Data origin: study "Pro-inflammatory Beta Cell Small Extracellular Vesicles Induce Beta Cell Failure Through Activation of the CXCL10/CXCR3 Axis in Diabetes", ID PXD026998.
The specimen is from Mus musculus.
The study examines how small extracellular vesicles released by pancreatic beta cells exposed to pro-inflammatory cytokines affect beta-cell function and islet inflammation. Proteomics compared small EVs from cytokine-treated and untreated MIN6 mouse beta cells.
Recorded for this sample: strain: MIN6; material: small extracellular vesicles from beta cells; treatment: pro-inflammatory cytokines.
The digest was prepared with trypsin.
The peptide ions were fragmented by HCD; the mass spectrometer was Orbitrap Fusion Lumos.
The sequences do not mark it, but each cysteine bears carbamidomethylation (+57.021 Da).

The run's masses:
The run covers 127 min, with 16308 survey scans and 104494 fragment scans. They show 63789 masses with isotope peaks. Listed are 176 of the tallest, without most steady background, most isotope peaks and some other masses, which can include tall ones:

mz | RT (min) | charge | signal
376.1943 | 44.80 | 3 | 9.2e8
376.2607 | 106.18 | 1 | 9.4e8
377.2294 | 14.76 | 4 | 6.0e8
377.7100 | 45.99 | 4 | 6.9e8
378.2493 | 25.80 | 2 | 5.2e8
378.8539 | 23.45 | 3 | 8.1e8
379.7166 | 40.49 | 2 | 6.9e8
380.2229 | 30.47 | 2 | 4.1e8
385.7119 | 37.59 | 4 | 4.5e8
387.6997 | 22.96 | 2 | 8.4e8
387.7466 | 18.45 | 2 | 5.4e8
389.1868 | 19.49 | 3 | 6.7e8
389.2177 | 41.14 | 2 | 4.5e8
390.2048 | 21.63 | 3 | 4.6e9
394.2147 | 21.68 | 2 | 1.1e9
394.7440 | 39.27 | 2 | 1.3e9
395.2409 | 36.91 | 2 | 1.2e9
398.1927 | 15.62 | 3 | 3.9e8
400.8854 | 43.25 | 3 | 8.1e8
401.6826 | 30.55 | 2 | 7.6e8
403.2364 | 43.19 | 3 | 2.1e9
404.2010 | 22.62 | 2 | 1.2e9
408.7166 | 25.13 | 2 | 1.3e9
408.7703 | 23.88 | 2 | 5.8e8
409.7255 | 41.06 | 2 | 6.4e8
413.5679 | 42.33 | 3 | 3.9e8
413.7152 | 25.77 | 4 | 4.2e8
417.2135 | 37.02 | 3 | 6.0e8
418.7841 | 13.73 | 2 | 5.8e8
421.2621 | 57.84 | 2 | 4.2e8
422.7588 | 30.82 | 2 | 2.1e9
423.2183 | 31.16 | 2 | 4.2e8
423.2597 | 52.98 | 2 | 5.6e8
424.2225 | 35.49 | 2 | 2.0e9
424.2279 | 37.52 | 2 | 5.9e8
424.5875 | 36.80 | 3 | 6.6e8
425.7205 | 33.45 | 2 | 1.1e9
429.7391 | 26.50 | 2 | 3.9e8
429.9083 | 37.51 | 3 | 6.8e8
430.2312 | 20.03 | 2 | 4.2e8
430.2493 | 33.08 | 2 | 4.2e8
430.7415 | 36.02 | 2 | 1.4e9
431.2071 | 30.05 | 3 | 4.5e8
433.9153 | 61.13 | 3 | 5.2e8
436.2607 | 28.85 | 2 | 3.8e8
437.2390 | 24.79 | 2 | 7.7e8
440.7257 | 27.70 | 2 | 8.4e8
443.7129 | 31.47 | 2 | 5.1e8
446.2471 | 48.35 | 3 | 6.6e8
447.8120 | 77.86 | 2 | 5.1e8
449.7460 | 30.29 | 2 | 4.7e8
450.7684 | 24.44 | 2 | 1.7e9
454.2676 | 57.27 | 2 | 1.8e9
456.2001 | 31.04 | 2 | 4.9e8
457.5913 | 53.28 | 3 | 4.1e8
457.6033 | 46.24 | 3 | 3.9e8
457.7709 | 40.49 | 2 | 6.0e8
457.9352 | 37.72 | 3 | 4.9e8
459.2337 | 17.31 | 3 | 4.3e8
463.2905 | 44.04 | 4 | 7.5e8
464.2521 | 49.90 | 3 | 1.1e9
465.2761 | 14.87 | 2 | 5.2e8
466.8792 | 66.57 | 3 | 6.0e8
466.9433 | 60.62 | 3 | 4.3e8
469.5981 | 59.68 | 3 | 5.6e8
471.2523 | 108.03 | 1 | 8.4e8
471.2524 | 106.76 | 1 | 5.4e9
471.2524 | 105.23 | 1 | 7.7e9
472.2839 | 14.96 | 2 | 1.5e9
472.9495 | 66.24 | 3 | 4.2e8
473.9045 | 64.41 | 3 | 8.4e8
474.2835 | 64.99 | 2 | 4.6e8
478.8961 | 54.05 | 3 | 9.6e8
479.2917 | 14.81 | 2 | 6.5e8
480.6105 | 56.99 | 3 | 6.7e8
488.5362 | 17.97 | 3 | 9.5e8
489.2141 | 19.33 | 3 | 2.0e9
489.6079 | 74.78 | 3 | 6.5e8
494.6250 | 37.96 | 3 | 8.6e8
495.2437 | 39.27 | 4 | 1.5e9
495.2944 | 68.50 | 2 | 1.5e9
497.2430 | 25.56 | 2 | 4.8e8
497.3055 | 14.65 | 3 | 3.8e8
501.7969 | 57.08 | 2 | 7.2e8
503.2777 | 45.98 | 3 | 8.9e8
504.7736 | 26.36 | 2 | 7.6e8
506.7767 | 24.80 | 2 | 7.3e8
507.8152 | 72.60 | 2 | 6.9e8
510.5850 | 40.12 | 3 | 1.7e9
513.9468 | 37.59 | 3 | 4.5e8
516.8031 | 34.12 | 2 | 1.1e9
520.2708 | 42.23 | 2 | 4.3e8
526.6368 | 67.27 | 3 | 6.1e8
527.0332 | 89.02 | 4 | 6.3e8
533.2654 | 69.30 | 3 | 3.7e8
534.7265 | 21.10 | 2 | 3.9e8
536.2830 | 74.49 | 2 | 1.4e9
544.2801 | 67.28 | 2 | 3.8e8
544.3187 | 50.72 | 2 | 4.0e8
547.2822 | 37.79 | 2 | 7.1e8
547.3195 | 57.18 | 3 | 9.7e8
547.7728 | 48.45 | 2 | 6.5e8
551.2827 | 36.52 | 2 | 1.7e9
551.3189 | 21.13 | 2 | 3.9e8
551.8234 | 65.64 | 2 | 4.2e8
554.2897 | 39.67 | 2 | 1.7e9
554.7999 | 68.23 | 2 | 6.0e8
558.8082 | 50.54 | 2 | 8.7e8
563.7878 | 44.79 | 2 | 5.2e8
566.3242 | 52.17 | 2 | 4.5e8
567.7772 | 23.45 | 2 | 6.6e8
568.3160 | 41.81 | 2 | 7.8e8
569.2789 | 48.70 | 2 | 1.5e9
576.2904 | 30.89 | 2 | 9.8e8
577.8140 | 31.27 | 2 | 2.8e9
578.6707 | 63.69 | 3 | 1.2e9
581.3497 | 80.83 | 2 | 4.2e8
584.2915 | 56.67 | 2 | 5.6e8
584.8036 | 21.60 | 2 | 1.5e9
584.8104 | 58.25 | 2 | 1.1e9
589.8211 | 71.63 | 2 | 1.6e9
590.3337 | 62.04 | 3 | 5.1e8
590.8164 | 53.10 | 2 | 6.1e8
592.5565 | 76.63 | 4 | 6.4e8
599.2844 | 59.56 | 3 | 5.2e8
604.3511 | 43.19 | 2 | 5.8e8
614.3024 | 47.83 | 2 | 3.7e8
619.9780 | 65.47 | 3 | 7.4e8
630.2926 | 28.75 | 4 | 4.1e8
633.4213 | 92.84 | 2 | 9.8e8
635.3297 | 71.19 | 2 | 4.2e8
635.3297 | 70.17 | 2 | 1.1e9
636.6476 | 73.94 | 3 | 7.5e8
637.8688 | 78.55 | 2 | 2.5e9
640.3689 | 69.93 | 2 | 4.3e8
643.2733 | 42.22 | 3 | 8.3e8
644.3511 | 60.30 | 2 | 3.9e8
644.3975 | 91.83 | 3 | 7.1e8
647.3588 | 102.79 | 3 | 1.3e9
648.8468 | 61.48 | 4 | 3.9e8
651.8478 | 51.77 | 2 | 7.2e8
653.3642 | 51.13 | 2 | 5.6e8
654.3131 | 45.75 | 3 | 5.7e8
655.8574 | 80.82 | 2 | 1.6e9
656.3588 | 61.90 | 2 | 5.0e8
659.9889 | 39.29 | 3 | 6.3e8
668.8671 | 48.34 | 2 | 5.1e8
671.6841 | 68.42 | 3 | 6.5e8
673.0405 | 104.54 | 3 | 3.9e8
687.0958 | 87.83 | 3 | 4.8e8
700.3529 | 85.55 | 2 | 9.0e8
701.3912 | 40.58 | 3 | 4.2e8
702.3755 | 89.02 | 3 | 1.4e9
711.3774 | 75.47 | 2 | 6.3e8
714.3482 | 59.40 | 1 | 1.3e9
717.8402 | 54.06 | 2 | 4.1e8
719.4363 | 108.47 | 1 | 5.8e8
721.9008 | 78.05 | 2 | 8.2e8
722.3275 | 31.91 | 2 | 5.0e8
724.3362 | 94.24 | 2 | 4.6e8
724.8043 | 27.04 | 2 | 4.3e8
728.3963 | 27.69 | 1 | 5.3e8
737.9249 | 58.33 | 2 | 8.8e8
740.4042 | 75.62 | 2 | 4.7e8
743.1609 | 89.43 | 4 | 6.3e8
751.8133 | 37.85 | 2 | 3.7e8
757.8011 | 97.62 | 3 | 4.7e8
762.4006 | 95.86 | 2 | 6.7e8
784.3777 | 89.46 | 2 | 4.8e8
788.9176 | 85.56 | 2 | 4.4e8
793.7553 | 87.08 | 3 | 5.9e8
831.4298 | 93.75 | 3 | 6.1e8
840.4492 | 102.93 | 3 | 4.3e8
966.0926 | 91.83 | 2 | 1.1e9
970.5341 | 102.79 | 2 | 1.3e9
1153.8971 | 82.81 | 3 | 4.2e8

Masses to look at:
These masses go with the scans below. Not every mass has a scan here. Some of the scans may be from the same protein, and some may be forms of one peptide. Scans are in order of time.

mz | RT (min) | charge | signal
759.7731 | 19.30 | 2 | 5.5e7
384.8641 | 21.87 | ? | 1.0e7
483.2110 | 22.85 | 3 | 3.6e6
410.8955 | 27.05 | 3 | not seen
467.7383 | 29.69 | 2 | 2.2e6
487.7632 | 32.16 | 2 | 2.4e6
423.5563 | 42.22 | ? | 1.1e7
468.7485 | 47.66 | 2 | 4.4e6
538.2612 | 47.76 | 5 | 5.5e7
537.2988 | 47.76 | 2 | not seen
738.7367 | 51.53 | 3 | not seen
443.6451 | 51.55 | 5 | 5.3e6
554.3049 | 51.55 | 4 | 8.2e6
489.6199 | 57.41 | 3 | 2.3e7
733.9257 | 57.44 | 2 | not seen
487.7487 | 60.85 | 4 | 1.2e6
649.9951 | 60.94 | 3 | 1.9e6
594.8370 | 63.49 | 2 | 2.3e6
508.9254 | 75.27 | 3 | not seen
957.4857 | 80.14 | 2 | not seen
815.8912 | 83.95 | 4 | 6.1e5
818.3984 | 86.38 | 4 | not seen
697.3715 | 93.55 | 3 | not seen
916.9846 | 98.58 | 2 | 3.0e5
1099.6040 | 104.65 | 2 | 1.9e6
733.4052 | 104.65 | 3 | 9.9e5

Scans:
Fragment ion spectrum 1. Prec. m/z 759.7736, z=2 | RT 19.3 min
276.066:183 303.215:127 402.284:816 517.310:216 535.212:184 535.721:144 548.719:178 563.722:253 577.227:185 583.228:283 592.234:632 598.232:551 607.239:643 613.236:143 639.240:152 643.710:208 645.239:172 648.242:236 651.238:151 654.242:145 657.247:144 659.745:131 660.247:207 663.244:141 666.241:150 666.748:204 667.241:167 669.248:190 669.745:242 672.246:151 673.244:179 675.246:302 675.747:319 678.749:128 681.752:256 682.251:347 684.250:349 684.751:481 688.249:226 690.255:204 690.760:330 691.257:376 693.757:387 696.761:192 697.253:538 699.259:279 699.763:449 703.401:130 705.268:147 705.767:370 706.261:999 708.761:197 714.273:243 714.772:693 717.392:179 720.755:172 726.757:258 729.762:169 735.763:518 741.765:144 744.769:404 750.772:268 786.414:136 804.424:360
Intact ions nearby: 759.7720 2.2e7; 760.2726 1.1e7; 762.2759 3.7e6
Peak labels: 402.284 y3, 804.424 y7, 750.772 precursor-H2O 2+, 517.310 y4, 535.212 y9 2+, 276.066 b2, 717.392 y6, 613.236 y11-H2O 2+, 786.414 y7-H2O, 303.215 y2
Candidate sequences:
1. CDSSPDSAEDVRK with an iron(III) ion in place of three protons (+52.911 Da); the site is not settled [40%]

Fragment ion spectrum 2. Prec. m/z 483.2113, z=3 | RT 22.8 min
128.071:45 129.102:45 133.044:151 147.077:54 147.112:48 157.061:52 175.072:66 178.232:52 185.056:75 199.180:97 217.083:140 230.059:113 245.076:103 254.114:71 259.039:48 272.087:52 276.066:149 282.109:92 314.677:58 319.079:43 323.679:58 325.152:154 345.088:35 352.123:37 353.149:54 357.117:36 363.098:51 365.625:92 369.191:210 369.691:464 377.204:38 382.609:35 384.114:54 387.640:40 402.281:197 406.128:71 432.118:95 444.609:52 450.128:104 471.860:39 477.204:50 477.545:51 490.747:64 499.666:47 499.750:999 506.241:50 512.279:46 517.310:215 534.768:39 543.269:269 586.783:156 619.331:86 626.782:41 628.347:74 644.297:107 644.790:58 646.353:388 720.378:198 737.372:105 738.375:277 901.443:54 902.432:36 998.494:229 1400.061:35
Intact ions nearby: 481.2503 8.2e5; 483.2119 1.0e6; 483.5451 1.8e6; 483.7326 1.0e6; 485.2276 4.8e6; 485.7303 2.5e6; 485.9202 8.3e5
Peak labels: 499.750 y9 2+, 646.353 y5, 543.269 y10 2+, 998.494 y9, 517.310 y4, 402.281 y3, 586.783 y11 2+, 133.044 a1, 276.066 b2, 217.083 int. ED-CO, 644.297 y12 2+, 450.128 b4, 245.076 int. ED, 432.118 b4-H2O, 282.109 int. SPD(-h2o), 185.056 int. D(-h2o)S, 628.347 y5-H2O, 175.072 int. SS, 490.747 y9-H2O 2+, 314.677 y5-H2O 2+, 323.679 y5 2+, 353.149 int. PD(-h2o)SA, 147.077 int. SS-CO, 901.443 y8, 157.061 int. D(-h2o)S-CO, 363.098 b3, 477.204 precursor-H2O 3+, 147.112 y1, 129.102 y1-H2O, 345.088 b3-H2O
Candidate sequences:
1. CDSSPD(-h2o)SAEDVRK [50%]
2. CDSSPDS(-h2o)AEDVRK [35%]

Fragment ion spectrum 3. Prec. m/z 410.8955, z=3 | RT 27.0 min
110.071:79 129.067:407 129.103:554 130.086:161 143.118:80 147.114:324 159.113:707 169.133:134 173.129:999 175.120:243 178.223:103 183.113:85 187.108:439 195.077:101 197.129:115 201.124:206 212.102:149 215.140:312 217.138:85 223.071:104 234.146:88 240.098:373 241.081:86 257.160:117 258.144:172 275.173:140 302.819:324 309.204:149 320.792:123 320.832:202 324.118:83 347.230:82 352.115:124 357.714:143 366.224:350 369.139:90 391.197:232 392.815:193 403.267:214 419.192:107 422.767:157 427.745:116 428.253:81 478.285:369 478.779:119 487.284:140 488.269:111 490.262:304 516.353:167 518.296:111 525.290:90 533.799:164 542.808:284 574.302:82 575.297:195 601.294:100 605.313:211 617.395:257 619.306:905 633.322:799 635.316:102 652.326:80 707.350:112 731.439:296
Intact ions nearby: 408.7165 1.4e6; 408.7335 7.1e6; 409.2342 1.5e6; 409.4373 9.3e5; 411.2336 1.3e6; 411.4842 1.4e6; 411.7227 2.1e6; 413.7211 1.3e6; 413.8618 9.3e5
Peak labels: 129.103 y1-H2O, 240.098 b2-H2O, 478.285 y8-H2O 2+, 366.224 y6 2+, 147.114 y1, 731.439 y6, 542.808 y9-NH3 2+, 617.395 y5, 403.267 y3, 258.144 y2-NH3, 516.353 y4, 130.086 y1-NH3, 422.767 y7 2+, 309.204 y5 2+, 357.714 y6-NH3 2+, 487.284 y8 2+, 275.173 y2, 478.779 y8-NH3 2+, 257.160 y2-H2O, 369.139 b3-H2O, 241.081 b2-NH3
Candidate sequences:
1. EQELNTLKQK [99%]
Protein: DNA topoisomerase 2-alpha (Top2a, Q01320)

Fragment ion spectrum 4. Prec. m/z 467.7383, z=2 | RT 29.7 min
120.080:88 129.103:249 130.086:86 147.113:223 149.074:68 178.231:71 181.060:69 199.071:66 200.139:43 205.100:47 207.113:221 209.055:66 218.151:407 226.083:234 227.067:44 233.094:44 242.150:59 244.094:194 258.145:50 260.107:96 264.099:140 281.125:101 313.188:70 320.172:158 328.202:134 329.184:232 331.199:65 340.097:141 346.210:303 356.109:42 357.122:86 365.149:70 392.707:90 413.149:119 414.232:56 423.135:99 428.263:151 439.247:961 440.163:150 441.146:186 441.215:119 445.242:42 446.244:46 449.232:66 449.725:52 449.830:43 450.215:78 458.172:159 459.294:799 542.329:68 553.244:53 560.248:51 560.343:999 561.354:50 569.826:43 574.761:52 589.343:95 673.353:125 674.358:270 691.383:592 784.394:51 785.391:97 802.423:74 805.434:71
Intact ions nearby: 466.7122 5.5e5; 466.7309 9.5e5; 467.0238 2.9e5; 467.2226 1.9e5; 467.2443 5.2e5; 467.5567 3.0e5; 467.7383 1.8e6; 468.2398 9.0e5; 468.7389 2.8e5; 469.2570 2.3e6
Peak labels: 560.343 y5, 459.294 y4, 691.383 y6, 218.151 y2, 346.210 y3, 674.358 y6-NH3, 129.103 y1-H2O, 226.083 b2-H2O, 329.184 y3-NH3, 147.113 y1, 244.094 b2, 458.172 b4-H2O, 328.202 y3-H2O, 130.086 y1-NH3, 357.122 b3-H2O, 805.434 y7, 313.188 int. LQA, 542.329 y5-H2O, 242.150 int. LQ, 205.100 int. MT-CO, 227.067 b2-NH3, 233.094 int. MT, 200.139 y2-H2O
Candidate sequences:
1. ENMTLQAK [99%]
Protein: DNA topoisomerase 2-alpha (Top2a, Q01320)

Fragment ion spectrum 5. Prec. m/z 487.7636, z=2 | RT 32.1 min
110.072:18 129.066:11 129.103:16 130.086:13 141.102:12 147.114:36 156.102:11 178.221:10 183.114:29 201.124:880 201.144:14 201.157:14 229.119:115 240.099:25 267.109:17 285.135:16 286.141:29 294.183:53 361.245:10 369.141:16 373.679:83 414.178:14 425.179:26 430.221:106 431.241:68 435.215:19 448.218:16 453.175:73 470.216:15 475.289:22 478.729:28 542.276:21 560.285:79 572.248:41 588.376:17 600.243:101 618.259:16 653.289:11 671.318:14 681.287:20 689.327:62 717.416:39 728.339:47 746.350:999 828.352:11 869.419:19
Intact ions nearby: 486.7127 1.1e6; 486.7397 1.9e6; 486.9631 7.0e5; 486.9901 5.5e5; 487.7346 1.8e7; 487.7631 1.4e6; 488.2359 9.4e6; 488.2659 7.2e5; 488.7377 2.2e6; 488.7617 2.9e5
Against scan 3, the neutral mass is about 256.15 Da lighter. Recurring here: scan 3's y1. Shifted by that mass: that scan's y5 to 361.245 (y3 here), y6 to 475.289 (y4 here).
Peak labels: 717.416 y6, 147.114 y1, 240.099 b2-H2O, 475.289 y4, 588.376 y5, 129.103 y1-H2O, 369.141 b3-H2O, 130.086 y1-NH3, 361.245 y3
Candidate sequences:
1. EQELNTLK [90%]
Protein: DNA topoisomerase 2-alpha (Top2a, Q01320) (or a close relative)
Probably mixed in: DLGEEHFK [z=2] - 229.119 b2, 286.141 b3, 294.183 y2, 431.241 y3, 560.285 y4, 681.287 b6, 689.327 y5, 746.350 y6, 828.352 b7

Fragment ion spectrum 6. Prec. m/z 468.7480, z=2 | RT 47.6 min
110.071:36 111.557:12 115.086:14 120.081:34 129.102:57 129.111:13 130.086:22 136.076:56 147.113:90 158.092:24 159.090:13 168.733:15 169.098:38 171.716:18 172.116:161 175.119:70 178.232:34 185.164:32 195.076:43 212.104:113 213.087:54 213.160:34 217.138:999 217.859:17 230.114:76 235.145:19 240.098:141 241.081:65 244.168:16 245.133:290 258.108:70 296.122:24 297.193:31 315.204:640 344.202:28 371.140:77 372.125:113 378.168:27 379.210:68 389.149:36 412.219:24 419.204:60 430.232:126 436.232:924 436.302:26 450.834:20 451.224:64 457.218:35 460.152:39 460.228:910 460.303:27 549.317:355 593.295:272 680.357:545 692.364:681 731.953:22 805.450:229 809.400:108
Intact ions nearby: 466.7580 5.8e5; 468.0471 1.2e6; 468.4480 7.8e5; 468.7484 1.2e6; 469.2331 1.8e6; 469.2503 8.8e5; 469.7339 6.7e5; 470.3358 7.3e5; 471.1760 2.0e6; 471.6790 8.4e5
Peak labels: 217.138 a2, 692.364 y6, 315.204 y3, 245.133 b2, 593.295 y5, 805.450 y7, 430.232 y4, 147.113 y1, 129.102 y1-H2O, 136.076 immonium Y, 213.087 int. DP, 169.098 int. PA, 213.160 int. LV, 185.164 int. LV-CO, 297.193 y3-H2O, 344.202 b3, 378.168 int. VYD, 412.219 y4-H2O, 130.086 y1-NH3
Candidate sequences:
1. MLVYDPAK [99%]
Protein: Cyclin-dependent kinase 1 (Cdk1, P11440)

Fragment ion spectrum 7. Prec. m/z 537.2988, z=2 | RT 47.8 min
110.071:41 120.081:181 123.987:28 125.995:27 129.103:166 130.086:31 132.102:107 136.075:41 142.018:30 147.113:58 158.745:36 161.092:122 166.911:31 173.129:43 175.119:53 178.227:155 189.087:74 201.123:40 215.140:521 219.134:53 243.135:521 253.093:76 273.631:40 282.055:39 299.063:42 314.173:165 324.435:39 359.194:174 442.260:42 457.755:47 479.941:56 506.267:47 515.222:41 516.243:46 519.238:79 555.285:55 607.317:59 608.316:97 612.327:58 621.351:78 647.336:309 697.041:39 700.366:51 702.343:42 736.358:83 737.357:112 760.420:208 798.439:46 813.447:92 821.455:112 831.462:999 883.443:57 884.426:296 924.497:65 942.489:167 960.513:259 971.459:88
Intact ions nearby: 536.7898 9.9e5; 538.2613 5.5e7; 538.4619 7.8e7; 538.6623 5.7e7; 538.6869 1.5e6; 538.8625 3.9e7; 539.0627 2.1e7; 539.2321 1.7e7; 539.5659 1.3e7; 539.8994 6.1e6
Peak labels: 831.462 y9, 215.140 a2, 243.135 b2, 647.336 y7, 960.513 y10, 760.420 y8, 942.489 b10, 314.173 b3, 132.102 y1, 813.447 y9-H2O, 519.238 y6, 924.497 b10-H2O, 219.134 y2, 798.439 b8, 201.123 y2-H2O
Candidate sequences:
1. LEALKEGGGSL [99%]

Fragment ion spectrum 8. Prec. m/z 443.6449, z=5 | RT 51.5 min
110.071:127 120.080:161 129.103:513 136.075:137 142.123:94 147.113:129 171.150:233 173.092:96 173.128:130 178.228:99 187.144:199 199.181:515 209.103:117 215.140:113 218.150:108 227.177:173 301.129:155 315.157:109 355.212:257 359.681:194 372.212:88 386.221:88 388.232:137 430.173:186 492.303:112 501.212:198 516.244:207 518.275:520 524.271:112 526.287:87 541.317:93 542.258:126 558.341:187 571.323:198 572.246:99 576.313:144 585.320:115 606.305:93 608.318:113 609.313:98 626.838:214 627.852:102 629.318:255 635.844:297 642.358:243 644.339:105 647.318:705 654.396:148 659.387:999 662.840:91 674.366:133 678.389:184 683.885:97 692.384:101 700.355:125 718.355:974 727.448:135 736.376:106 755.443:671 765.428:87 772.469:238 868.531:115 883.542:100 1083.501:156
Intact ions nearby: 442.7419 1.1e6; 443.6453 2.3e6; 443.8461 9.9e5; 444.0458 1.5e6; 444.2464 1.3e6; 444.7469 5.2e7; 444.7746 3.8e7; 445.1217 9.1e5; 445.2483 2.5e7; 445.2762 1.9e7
Peak labels: 718.355 y6, 647.318 y5, 755.443 b7, 518.275 y4, 129.103 y1-H2O, 355.212 y3, 187.144 a2, 501.212 int. AEYH, 359.681 y6 2+, 430.173 int. EYH, 136.075 immonium Y, 727.448 a7, 147.113 y1, 110.071 immonium H, 700.355 y6-H2O, 868.531 b8, 215.140 b2, 315.157 y5-H2O 2+, 218.150 y2, 692.384 b14 2+
Candidate sequences:
1. LTARLEALKEGGGSLAEYHAK [99%]
Probably mixed in: LITGLGVGR [z=2] - 227.177 b2, 388.232 y4, 558.341 y6, 659.387 y7, 772.469 y8

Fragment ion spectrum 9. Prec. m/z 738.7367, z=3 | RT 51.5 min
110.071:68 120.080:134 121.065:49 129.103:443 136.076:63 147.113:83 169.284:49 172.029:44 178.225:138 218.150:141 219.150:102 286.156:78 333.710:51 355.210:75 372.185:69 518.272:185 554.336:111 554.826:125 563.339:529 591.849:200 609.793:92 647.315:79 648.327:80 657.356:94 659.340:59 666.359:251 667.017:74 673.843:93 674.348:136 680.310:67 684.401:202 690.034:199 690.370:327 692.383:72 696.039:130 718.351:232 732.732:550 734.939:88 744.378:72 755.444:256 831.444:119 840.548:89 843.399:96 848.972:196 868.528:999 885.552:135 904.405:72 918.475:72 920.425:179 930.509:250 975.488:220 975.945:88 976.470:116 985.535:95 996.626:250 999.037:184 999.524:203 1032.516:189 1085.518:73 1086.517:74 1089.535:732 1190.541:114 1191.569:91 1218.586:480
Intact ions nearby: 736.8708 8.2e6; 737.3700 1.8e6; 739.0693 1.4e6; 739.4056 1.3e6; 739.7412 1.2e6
Same neutral mass as scan 8, in a different charge state and at about the same time. Shared peaks include scan 8's b8, b14 2+, y1, y2, y3, y4, y5 and y6.
Peak labels: 868.528 b8, 1089.535 y11, 732.732 precursor-H2O 3+, 563.339 b10 2+, 1218.586 y12, 129.103 y1-H2O, 755.444 b7, 996.626 b9, 930.509 b18 2+, 718.351 y6, 975.488 y9, 684.401 b6, 591.849 b11 2+, 848.972 b17 2+, 1032.516 y10, 518.272 y4, 999.037 b19 2+, 218.150 y2, 674.348 y13 2+ iso1, 554.826 b10-NH3 2+, 831.444 y7, 554.336 b10-H2O 2+, 673.843 y13 2+, 609.793 y12 2+, 147.113 y1, 647.315 y5, 355.210 y3, 918.475 y8, 692.383 b14 2+, 110.071 immonium H, 136.076 immonium Y
Candidate sequences:
1. LTARLEALKEGGGSLAEYHAK [99%]

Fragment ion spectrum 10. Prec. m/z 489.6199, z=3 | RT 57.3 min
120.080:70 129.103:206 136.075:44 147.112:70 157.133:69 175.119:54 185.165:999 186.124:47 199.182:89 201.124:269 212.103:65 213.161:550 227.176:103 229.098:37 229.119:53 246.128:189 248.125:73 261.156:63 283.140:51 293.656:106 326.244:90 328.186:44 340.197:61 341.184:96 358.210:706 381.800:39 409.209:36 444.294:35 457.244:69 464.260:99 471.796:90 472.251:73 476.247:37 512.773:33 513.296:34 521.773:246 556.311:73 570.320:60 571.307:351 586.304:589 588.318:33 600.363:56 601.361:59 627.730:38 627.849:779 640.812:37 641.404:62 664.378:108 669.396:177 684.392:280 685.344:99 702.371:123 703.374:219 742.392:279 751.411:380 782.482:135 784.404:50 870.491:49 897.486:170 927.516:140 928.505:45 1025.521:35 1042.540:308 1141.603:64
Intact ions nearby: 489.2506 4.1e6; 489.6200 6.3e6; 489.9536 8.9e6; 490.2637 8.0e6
Peak labels: 185.165 a2, 627.849 y12 2+, 358.210 y3, 586.304 y5, 213.161 b2, 571.307 y11 2+, 1042.540 y10, 684.392 y13 2+, 742.392 y7, 521.773 y10 2+, 129.103 y1-H2O, 927.516 y9, 782.482 b8, 293.656 y5 2+, 227.176 int. LL, 464.260 y9 2+, 341.184 y3-NH3, 326.244 b3, 199.182 int. LL-CO, 147.112 y1, 212.103 int. PN, 1141.603 y11, 261.156 y2, 340.197 y3-H2O, 870.491 y8, 186.124 int. GK, 328.186 int. LVD, 1025.521 y10-NH3, 512.773 y10-H2O 2+
Candidate sequences:
1. VLLVDGKGVPMPNK [99%]

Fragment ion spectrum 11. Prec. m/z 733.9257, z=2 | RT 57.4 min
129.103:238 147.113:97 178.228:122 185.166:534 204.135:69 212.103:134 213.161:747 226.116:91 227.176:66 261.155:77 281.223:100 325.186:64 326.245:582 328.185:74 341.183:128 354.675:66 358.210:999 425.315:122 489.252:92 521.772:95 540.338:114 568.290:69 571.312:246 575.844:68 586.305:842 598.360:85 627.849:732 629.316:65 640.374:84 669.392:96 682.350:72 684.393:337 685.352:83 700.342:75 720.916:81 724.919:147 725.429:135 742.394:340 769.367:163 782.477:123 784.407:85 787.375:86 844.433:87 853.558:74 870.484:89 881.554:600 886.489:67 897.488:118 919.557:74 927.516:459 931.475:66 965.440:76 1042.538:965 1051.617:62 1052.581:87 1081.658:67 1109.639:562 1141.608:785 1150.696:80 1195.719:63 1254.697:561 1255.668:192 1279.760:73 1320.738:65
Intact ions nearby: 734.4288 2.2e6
The same neutral mass as scan 10, in a different charge state and at about the same time. Recurring here: scan 10's y8, y9, y10, y10 2+, y11, y11 2+, y12 2+ and y13 2+.
Peak labels: 358.210 y3, 1042.538 y10, 586.305 y5, 1141.608 y11, 213.161 b2, 627.849 y12 2+, 881.554 b9, 326.245 b3, 1109.639 b11, 1254.697 y12, 185.166 a2, 927.516 y9, 742.394 y7, 684.393 y13 2+, 571.312 y11 2+, 129.103 y1-H2O, 724.919 precursor-H2O 2+, 212.103 int. PN, 341.183 y3-NH3, 782.477 b8, 425.315 b4, 540.338 b5, 147.113 y1, 521.772 y10 2+, 489.252 y4, 870.484 y8, 261.155 y2, 328.185 int. LVD, 853.558 a9, 227.176 int. LL, 1320.738 b13
Candidate sequences:
1. VLLVDGKGVPMPNK [99%]

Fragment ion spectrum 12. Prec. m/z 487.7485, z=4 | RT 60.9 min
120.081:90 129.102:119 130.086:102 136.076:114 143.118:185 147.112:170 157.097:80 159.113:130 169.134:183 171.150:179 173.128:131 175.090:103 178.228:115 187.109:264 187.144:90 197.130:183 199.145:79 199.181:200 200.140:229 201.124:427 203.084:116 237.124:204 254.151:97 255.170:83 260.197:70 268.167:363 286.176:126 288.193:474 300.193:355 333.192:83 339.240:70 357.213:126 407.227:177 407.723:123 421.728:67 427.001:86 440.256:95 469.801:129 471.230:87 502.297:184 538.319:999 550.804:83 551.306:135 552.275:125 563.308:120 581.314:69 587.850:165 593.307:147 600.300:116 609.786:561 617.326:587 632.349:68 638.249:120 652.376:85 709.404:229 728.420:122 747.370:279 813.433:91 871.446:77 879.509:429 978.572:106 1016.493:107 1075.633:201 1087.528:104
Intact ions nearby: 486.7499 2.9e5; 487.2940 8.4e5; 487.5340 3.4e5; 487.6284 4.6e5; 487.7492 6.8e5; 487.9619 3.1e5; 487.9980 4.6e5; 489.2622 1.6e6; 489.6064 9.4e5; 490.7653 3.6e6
Peak labels: 617.326 y5, 609.786 b10 2+, 502.297 y4, 147.112 y1, 552.275 b9 2+, 638.249 int. PYFDD, 563.308 b5-H2O, 129.102 y1-H2O, 600.300 y5-NH3, 203.084 b2, 136.076 immonium Y, 175.090 a2, 130.086 y1-NH3, 120.081 immonium F, 260.197 y2, 581.314 b5
Candidate sequences:
1. MALKHPYFDDLDNQIK [99%]
Protein: Cyclin-dependent kinase 1 (Cdk1, P11440)
Probably mixed in: VSVVPVGIGPHASLK [z=3] - 187.109 b2, 286.176 b3, 652.376 y6, 709.404 y7, 879.509 y9, 978.572 y10

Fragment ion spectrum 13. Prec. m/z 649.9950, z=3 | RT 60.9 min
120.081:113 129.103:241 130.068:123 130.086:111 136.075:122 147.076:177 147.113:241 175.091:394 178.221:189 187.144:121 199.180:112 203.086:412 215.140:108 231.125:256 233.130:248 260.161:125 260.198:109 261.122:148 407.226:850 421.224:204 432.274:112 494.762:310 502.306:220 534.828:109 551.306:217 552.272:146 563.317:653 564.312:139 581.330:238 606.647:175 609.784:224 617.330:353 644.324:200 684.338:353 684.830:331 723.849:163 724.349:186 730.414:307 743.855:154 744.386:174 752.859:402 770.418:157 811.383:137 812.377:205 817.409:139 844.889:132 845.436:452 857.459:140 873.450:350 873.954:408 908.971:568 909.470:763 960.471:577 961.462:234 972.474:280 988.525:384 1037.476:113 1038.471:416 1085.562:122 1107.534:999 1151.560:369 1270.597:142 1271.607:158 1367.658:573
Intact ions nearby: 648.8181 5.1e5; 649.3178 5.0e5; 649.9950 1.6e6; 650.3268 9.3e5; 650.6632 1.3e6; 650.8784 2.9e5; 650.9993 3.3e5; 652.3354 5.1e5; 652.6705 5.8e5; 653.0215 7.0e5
The same neutral mass as scan 12, at another charge and at about the same time. The peaks in common include scan 12's b2, b9 2+, b10 2+, y1, y2, y4 and y5.
Peak labels: 1107.534 y9, 909.470 y15 2+ iso1, 563.317 b5-H2O, 960.471 y8, 1367.658 y11, 908.971 y15 2+, 845.436 y7, 203.086 b2, 873.954 y14 2+ iso1, 752.859 y12 2+, 175.091 a2, 988.525 b8, 617.330 y5, 684.338 y11 2+, 873.450 y14 2+, 494.762 b8 2+, 730.414 y6, 233.130 int. PY-CO, 147.113 y1, 129.103 y1-H2O, 581.330 b5, 609.784 b10 2+, 502.306 y4, 421.224 b7 2+, 644.324 precursor-NH3 3+, 724.349 b12 2+ iso1, 723.849 b12 2+, 1271.607 y10 iso1, 743.855 y12-H2O 2+, 261.122 int. PY, 552.272 b9 2+, 1270.597 y10, 844.889 b14 2+, 136.075 immonium Y, 120.081 immonium F, 130.086 y1-NH3, 260.198 y2
Candidate sequences:
1. MALKHPYFDDLDNQIK [99%]
Protein: Cyclin-dependent kinase 1 (Cdk1, P11440)

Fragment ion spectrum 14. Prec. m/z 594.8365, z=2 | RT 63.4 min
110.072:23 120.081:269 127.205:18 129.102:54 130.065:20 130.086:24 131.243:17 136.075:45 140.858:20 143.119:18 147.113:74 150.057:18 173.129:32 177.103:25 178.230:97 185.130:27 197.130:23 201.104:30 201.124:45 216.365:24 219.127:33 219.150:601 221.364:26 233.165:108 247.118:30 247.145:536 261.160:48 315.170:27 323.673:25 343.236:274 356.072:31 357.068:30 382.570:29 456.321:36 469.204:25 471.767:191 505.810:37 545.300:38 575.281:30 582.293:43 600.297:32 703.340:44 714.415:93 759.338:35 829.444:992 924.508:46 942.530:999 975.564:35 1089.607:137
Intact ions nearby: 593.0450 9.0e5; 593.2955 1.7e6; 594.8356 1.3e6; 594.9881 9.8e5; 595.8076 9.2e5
Peak labels: 942.530 y9, 829.444 y8, 219.150 a2, 247.145 b2, 343.236 y3, 120.081 immonium F, 471.767 y9 2+, 1089.607 y10, 233.165 int. FL-CO, 714.415 y7, 147.113 y1, 129.102 y1-H2O, 261.160 int. FL, 924.508 y9-H2O, 201.124 int. SL, 545.300 y10 2+, 456.321 y4, 173.129 int. SL-CO, 315.170 int. NSL, 130.086 y1-NH3, 197.130 int. PV
Candidate sequences:
1. VFLN(deam)GNSLPVK [99%]
Protein: DNA topoisomerase 2-alpha (Top2a, Q01320)

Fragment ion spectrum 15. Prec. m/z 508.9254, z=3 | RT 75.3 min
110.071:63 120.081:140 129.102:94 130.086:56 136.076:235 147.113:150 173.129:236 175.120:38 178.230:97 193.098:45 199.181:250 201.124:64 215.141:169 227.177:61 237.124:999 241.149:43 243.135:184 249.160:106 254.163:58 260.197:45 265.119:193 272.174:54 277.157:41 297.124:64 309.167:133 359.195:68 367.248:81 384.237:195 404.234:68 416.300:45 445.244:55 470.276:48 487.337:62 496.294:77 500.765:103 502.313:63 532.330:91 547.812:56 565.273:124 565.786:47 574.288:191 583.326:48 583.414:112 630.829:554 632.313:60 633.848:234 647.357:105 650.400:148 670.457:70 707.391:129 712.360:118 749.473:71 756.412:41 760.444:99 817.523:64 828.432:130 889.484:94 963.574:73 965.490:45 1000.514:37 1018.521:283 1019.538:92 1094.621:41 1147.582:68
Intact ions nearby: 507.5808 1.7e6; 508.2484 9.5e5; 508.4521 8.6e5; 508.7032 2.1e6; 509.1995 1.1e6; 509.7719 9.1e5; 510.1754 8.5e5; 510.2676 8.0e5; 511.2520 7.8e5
Peak labels: 237.124 a2, 630.829 y10 2+, 1018.521 y8, 136.076 immonium Y, 265.119 b2, 574.288 y9 2+, 243.135 int. LE, 215.141 int. LE-CO, 147.113 y1, 565.273 y9-H2O 2+, 712.360 y11 2+, 249.160 int. YL-CO, 647.357 y5, 500.765 y8-H2O 2+, 760.444 y6, 129.102 y1-H2O, 889.484 y7, 532.330 y4, 404.234 y3, 1147.582 y9, 201.124 y2-NH3, 130.086 y1-NH3, 445.244 y7 2+, 277.157 int. YL, 1000.514 y8-H2O
Candidate sequences:
1. TYLEEELDKWAK [99%]

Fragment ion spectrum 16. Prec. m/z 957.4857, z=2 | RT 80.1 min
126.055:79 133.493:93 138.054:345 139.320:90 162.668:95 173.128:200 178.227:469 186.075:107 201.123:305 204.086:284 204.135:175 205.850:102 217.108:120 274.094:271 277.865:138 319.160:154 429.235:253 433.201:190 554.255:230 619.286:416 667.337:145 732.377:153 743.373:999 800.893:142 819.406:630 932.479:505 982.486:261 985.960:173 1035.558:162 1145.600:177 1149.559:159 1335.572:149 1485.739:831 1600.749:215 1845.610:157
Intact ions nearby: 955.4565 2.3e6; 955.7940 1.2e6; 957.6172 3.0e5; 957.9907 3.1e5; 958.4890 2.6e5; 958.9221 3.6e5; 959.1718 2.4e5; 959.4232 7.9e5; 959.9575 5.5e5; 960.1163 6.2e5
Peak labels: 743.373 y13 2+, 1485.739 y13, 819.406 y7, 932.479 y8, 619.286 y5, 201.123 b2, 982.486 b9, 429.235 b4, 554.255 int. PENNV, 1600.749 y14, 173.128 a2, 433.201 y4, 1145.600 y10, 204.135 y2, 319.160 y3, 732.377 y6, 800.893 y14 2+
Candidate sequences:
1. VTIDPENNVISIWNN(deam)GK [98%]
Protein: DNA topoisomerase 2-alpha (Top2a, Q01320)

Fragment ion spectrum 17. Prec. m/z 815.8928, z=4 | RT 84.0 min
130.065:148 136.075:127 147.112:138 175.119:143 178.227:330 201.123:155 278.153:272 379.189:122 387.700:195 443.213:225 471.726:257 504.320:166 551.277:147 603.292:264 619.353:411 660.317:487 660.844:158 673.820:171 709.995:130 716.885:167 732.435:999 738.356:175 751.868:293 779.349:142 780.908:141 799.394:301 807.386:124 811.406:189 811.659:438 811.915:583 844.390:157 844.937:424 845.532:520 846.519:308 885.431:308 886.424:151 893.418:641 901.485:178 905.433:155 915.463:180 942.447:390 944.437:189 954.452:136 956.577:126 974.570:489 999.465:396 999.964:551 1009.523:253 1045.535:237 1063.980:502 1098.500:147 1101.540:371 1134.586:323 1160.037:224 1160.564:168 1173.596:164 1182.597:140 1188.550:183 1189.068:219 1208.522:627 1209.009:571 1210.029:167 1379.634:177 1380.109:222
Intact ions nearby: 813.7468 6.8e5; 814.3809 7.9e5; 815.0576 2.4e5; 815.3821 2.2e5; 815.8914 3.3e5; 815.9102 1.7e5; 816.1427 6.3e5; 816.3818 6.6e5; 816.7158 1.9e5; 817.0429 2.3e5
Peak labels: no ion series assigned
Candidate sequences: no confident match

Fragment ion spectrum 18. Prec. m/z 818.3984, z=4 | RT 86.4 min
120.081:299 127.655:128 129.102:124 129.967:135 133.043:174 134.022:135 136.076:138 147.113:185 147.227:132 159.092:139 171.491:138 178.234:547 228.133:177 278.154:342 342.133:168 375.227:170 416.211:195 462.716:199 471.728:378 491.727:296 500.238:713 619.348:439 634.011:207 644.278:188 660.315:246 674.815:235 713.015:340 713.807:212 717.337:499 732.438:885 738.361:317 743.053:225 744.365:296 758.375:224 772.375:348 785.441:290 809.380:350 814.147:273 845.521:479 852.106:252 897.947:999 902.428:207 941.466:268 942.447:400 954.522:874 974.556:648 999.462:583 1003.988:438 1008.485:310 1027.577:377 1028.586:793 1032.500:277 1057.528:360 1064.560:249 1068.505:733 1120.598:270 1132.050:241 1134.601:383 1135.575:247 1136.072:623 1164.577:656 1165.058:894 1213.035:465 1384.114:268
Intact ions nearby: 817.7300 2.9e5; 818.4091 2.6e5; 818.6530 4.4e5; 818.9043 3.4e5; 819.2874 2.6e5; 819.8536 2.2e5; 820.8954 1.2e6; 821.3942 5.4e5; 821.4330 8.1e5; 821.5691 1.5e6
Peak labels: 897.947 b19 2+, 732.438 y6, 1068.505 b22 2+, 500.238 b10 2+, 1164.577 y22 2+, 974.556 y8, 1136.072 y21 2+, 999.462 b10, 717.337 b7, 845.521 y7, 1213.035 b24 2+, 619.348 y5, 1003.988 b21 2+, 942.447 b9, 1134.601 y9, 471.728 b9 2+, 772.375 b16 2+, 278.154 y2, 738.361 y12 2+, 491.727 b10-NH3 2+, 660.315 b6, 462.716 b9-H2O 2+, 416.211 b4-H2O, 147.113 y1, 133.043 immonium C(cam), 342.133 int. PDE, 136.076 immonium Y, 129.102 y1-H2O
Candidate sequences:
1. GYRGPEGPQGPPGHVGPPGPDECEILDIIMK at M+1 [90%]

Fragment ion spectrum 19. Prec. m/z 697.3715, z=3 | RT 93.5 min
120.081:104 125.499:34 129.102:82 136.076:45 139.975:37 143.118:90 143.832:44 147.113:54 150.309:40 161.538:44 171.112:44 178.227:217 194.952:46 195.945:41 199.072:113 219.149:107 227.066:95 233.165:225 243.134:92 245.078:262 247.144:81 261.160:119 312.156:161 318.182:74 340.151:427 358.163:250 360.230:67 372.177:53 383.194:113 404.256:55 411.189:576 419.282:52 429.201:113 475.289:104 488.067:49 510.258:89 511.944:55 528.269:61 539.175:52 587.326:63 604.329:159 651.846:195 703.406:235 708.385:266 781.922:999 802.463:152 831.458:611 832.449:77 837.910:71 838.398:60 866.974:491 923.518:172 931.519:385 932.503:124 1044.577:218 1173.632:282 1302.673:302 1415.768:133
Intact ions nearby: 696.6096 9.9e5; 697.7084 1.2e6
Peak labels: 781.922 y13 2+, 831.458 y14 2+, 411.189 b4-H2O, 866.974 y15 2+, 340.151 b3-H2O, 931.519 y8, 1302.673 y11, 1173.632 y10, 708.385 y12 2+, 245.078 b2, 358.163 b3, 703.406 y6, 233.165 int. FI-CO, 651.846 y11 2+, 923.518 y16 2+, 604.329 y5, 802.463 y7, 1415.768 y12, 261.160 int. FI, 429.201 b4, 219.149 int. VF-CO, 475.289 y4, 120.081 immonium F, 227.066 b2-H2O, 243.134 int. IE, 143.118 int. AV-CO, 510.258 b5-H2O, 129.102 y1-H2O, 247.144 int. VF, 318.182 int. AVF, 360.230 int. VFI, 587.326 y10 2+, 528.269 b5, 404.256 y3, 147.113 y1, 372.177 int. IEE, 171.112 int. AV
Candidate sequences:
1. EDLAVFIEELEVVEAKEK [99%]
Protein: DNA topoisomerase 2-alpha (Top2a, Q01320)

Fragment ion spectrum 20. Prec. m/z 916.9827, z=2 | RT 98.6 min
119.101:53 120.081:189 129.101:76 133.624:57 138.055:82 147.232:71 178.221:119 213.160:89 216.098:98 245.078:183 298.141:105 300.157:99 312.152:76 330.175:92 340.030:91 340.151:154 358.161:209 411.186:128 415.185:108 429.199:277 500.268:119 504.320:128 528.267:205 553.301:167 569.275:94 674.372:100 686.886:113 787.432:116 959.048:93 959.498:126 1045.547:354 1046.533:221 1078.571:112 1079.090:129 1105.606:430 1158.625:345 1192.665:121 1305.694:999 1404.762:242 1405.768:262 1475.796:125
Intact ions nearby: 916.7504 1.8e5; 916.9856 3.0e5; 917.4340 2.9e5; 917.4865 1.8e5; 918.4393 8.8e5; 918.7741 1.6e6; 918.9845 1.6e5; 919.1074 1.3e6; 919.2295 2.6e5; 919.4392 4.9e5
Against scan 19, the neutral mass is about 257.14 Da lighter. Shared peaks include that scan's b2, b3, b4 and b5. Moved by the same mass: scan 19's y8 to 674.372 (y6 here), y11 to 1045.547 (y9 here), y12 to 1158.625 (y10 here).
Peak labels: 1305.694 y11, 1045.547 y9, 1158.625 y10, 429.199 b4, 1405.768 y12 iso1, 1404.762 y12, 358.161 b3, 528.267 b5, 120.081 immonium F, 245.078 b2, 340.151 b3-H2O, 411.186 b4-H2O, 1475.796 y13, 500.268 a5, 674.372 y6, 300.157 int. DLA, 129.101 y1-H2O
Candidate sequences:
1. EDLAVFIEELEVVEAK [90%]
Protein: DNA topoisomerase 2-alpha (Top2a, Q01320)

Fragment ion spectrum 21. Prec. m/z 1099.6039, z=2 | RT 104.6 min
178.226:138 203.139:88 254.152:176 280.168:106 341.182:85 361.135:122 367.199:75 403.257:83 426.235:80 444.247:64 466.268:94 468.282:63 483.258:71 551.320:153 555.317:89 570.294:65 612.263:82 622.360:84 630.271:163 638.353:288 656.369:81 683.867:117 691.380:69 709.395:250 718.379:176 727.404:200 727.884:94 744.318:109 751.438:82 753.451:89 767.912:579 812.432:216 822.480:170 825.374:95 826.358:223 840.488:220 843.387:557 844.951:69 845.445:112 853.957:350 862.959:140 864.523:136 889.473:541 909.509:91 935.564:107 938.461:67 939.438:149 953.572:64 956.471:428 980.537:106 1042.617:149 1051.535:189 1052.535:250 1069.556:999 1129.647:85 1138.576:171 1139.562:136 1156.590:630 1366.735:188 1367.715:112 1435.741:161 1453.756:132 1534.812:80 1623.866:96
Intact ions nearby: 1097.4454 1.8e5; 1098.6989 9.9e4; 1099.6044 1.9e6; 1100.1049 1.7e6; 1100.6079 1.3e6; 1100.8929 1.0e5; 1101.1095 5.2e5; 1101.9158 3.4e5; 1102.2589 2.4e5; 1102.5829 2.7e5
Peak labels: 1069.556 b11, 1156.590 b12, 843.387 b9, 956.471 b10, 1052.535 b11-NH3, 826.358 b9-NH3, 1051.535 b11-H2O, 1366.735 b14, 1138.576 b12-H2O, 630.271 b7, 1435.741 b15-H2O, 939.438 b10-NH3, 1042.617 y11, 1139.562 b12-NH3, 1453.756 b15, 361.135 b4, 744.318 b8, 1623.866 b17, 825.374 b9-H2O, 203.139 y2, 1129.647 y12, 403.257 y4, 612.263 b7-H2O, 1534.812 b16-H2O, 483.258 int. PTANV, 938.461 b10-H2O, 468.282 int. PLSVA
Candidate sequences:
1. SGESPTANVLLSPLSVATALSAL [99%]

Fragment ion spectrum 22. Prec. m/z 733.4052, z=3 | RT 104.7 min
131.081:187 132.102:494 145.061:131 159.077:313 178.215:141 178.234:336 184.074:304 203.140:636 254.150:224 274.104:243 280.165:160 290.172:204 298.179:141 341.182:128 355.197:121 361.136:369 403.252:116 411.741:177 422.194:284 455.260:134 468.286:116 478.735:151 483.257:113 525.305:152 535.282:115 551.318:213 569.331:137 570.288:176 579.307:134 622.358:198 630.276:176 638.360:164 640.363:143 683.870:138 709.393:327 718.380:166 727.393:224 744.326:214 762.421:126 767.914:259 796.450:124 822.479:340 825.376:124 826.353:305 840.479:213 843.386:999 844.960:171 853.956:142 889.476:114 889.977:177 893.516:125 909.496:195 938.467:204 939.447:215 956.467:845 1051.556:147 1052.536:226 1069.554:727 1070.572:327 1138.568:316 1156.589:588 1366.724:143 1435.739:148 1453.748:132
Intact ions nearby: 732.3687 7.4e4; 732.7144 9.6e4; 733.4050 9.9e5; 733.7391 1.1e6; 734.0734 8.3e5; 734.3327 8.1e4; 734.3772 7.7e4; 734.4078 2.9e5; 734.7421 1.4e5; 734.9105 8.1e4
The same neutral mass as scan 21, in a different charge state and at about the same time. Shared peaks include that scan's b9, b10, b11, b12, b14, b15, y2 and y4.
Peak labels: 843.386 b9, 956.467 b10, 1069.554 b11, 203.140 y2, 1156.589 b12, 132.102 y1, 361.136 b4, 1138.568 b12-H2O, 159.077 int. SA, 826.353 b9-NH3, 274.104 b3, 1052.536 b11-NH3, 727.393 precursor-H2O 3+, 939.447 b10-NH3, 744.326 b8, 938.467 b10-H2O, 290.172 y3, 131.081 int. SA-CO, 630.276 b7, 280.165 int. LSP-H2O, 1435.739 b15-H2O, 1051.556 b11-H2O, 1366.724 b14, 298.179 int. LSP, 569.331 int. PLSVAT, 1453.748 b15, 145.061 b2, 825.376 b9-H2O, 403.252 y4, 468.286 int. PLSVA, 483.257 int. PTANV
Candidate sequences:
1. SGESPTANVLLSPLSVATALSAL [99%]

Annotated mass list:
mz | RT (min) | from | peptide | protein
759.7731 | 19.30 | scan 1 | CDSSPDSAEDVRK with an iron(III) ion in place of three protons (+52.911 Da); the site is not settled (only a guess) | -
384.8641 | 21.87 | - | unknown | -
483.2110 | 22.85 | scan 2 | CDSSPD(-h2o)SAEDVRK (site uncertain) | -
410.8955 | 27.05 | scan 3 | EQELNTLKQK | Top2a
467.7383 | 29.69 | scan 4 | ENMTLQAK | Top2a
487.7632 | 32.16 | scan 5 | EQELNTLK | Top2a (or a close relative)
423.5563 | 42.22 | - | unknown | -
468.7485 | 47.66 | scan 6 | MLVYDPAK | Cdk1
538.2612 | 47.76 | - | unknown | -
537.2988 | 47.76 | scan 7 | LEALKEGGGSL | -
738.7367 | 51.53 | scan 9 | LTARLEALKEGGGSLAEYHAK | -
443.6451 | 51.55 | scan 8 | LTARLEALKEGGGSLAEYHAK | -
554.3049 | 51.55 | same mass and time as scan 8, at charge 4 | LTARLEALKEGGGSLAEYHAK | -
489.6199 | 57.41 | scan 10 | VLLVDGKGVPMPNK | -
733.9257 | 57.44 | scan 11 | VLLVDGKGVPMPNK | -
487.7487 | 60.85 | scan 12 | MALKHPYFDDLDNQIK | Cdk1
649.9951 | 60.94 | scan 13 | MALKHPYFDDLDNQIK | Cdk1
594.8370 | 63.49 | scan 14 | VFLN(deam)GNSLPVK | Top2a
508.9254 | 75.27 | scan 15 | TYLEEELDKWAK | -
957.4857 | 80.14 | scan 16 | VTIDPENNVISIWNN(deam)GK | Top2a
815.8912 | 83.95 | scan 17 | unknown | -
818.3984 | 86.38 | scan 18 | GYRGPEGPQGPPGHVGPPGPDECEILDIIMK at M+1 | -
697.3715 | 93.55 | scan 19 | EDLAVFIEELEVVEAKEK | Top2a
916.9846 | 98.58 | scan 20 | EDLAVFIEELEVVEAK | Top2a
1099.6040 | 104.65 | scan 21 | SGESPTANVLLSPLSVATALSAL | -
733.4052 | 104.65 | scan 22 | SGESPTANVLLSPLSVATALSAL | -

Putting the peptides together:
- Scans 3, 4, 5, 14, 16, 19 and 20: 7 peptides of DNA topoisomerase 2-alpha (Top2a, Q01320). These scans cover residues 106-122, 254-264, 378-385, 1149-1158 and 1166-1183 of its 1528 residues. 1 of the peptides could also come from a close relative.
- Scans 6, 12 and 13: 2 peptides of Cyclin-dependent kinase 1 (Cdk1, P11440). These scans cover residues 267-274 and 280-295 of its 297 residues.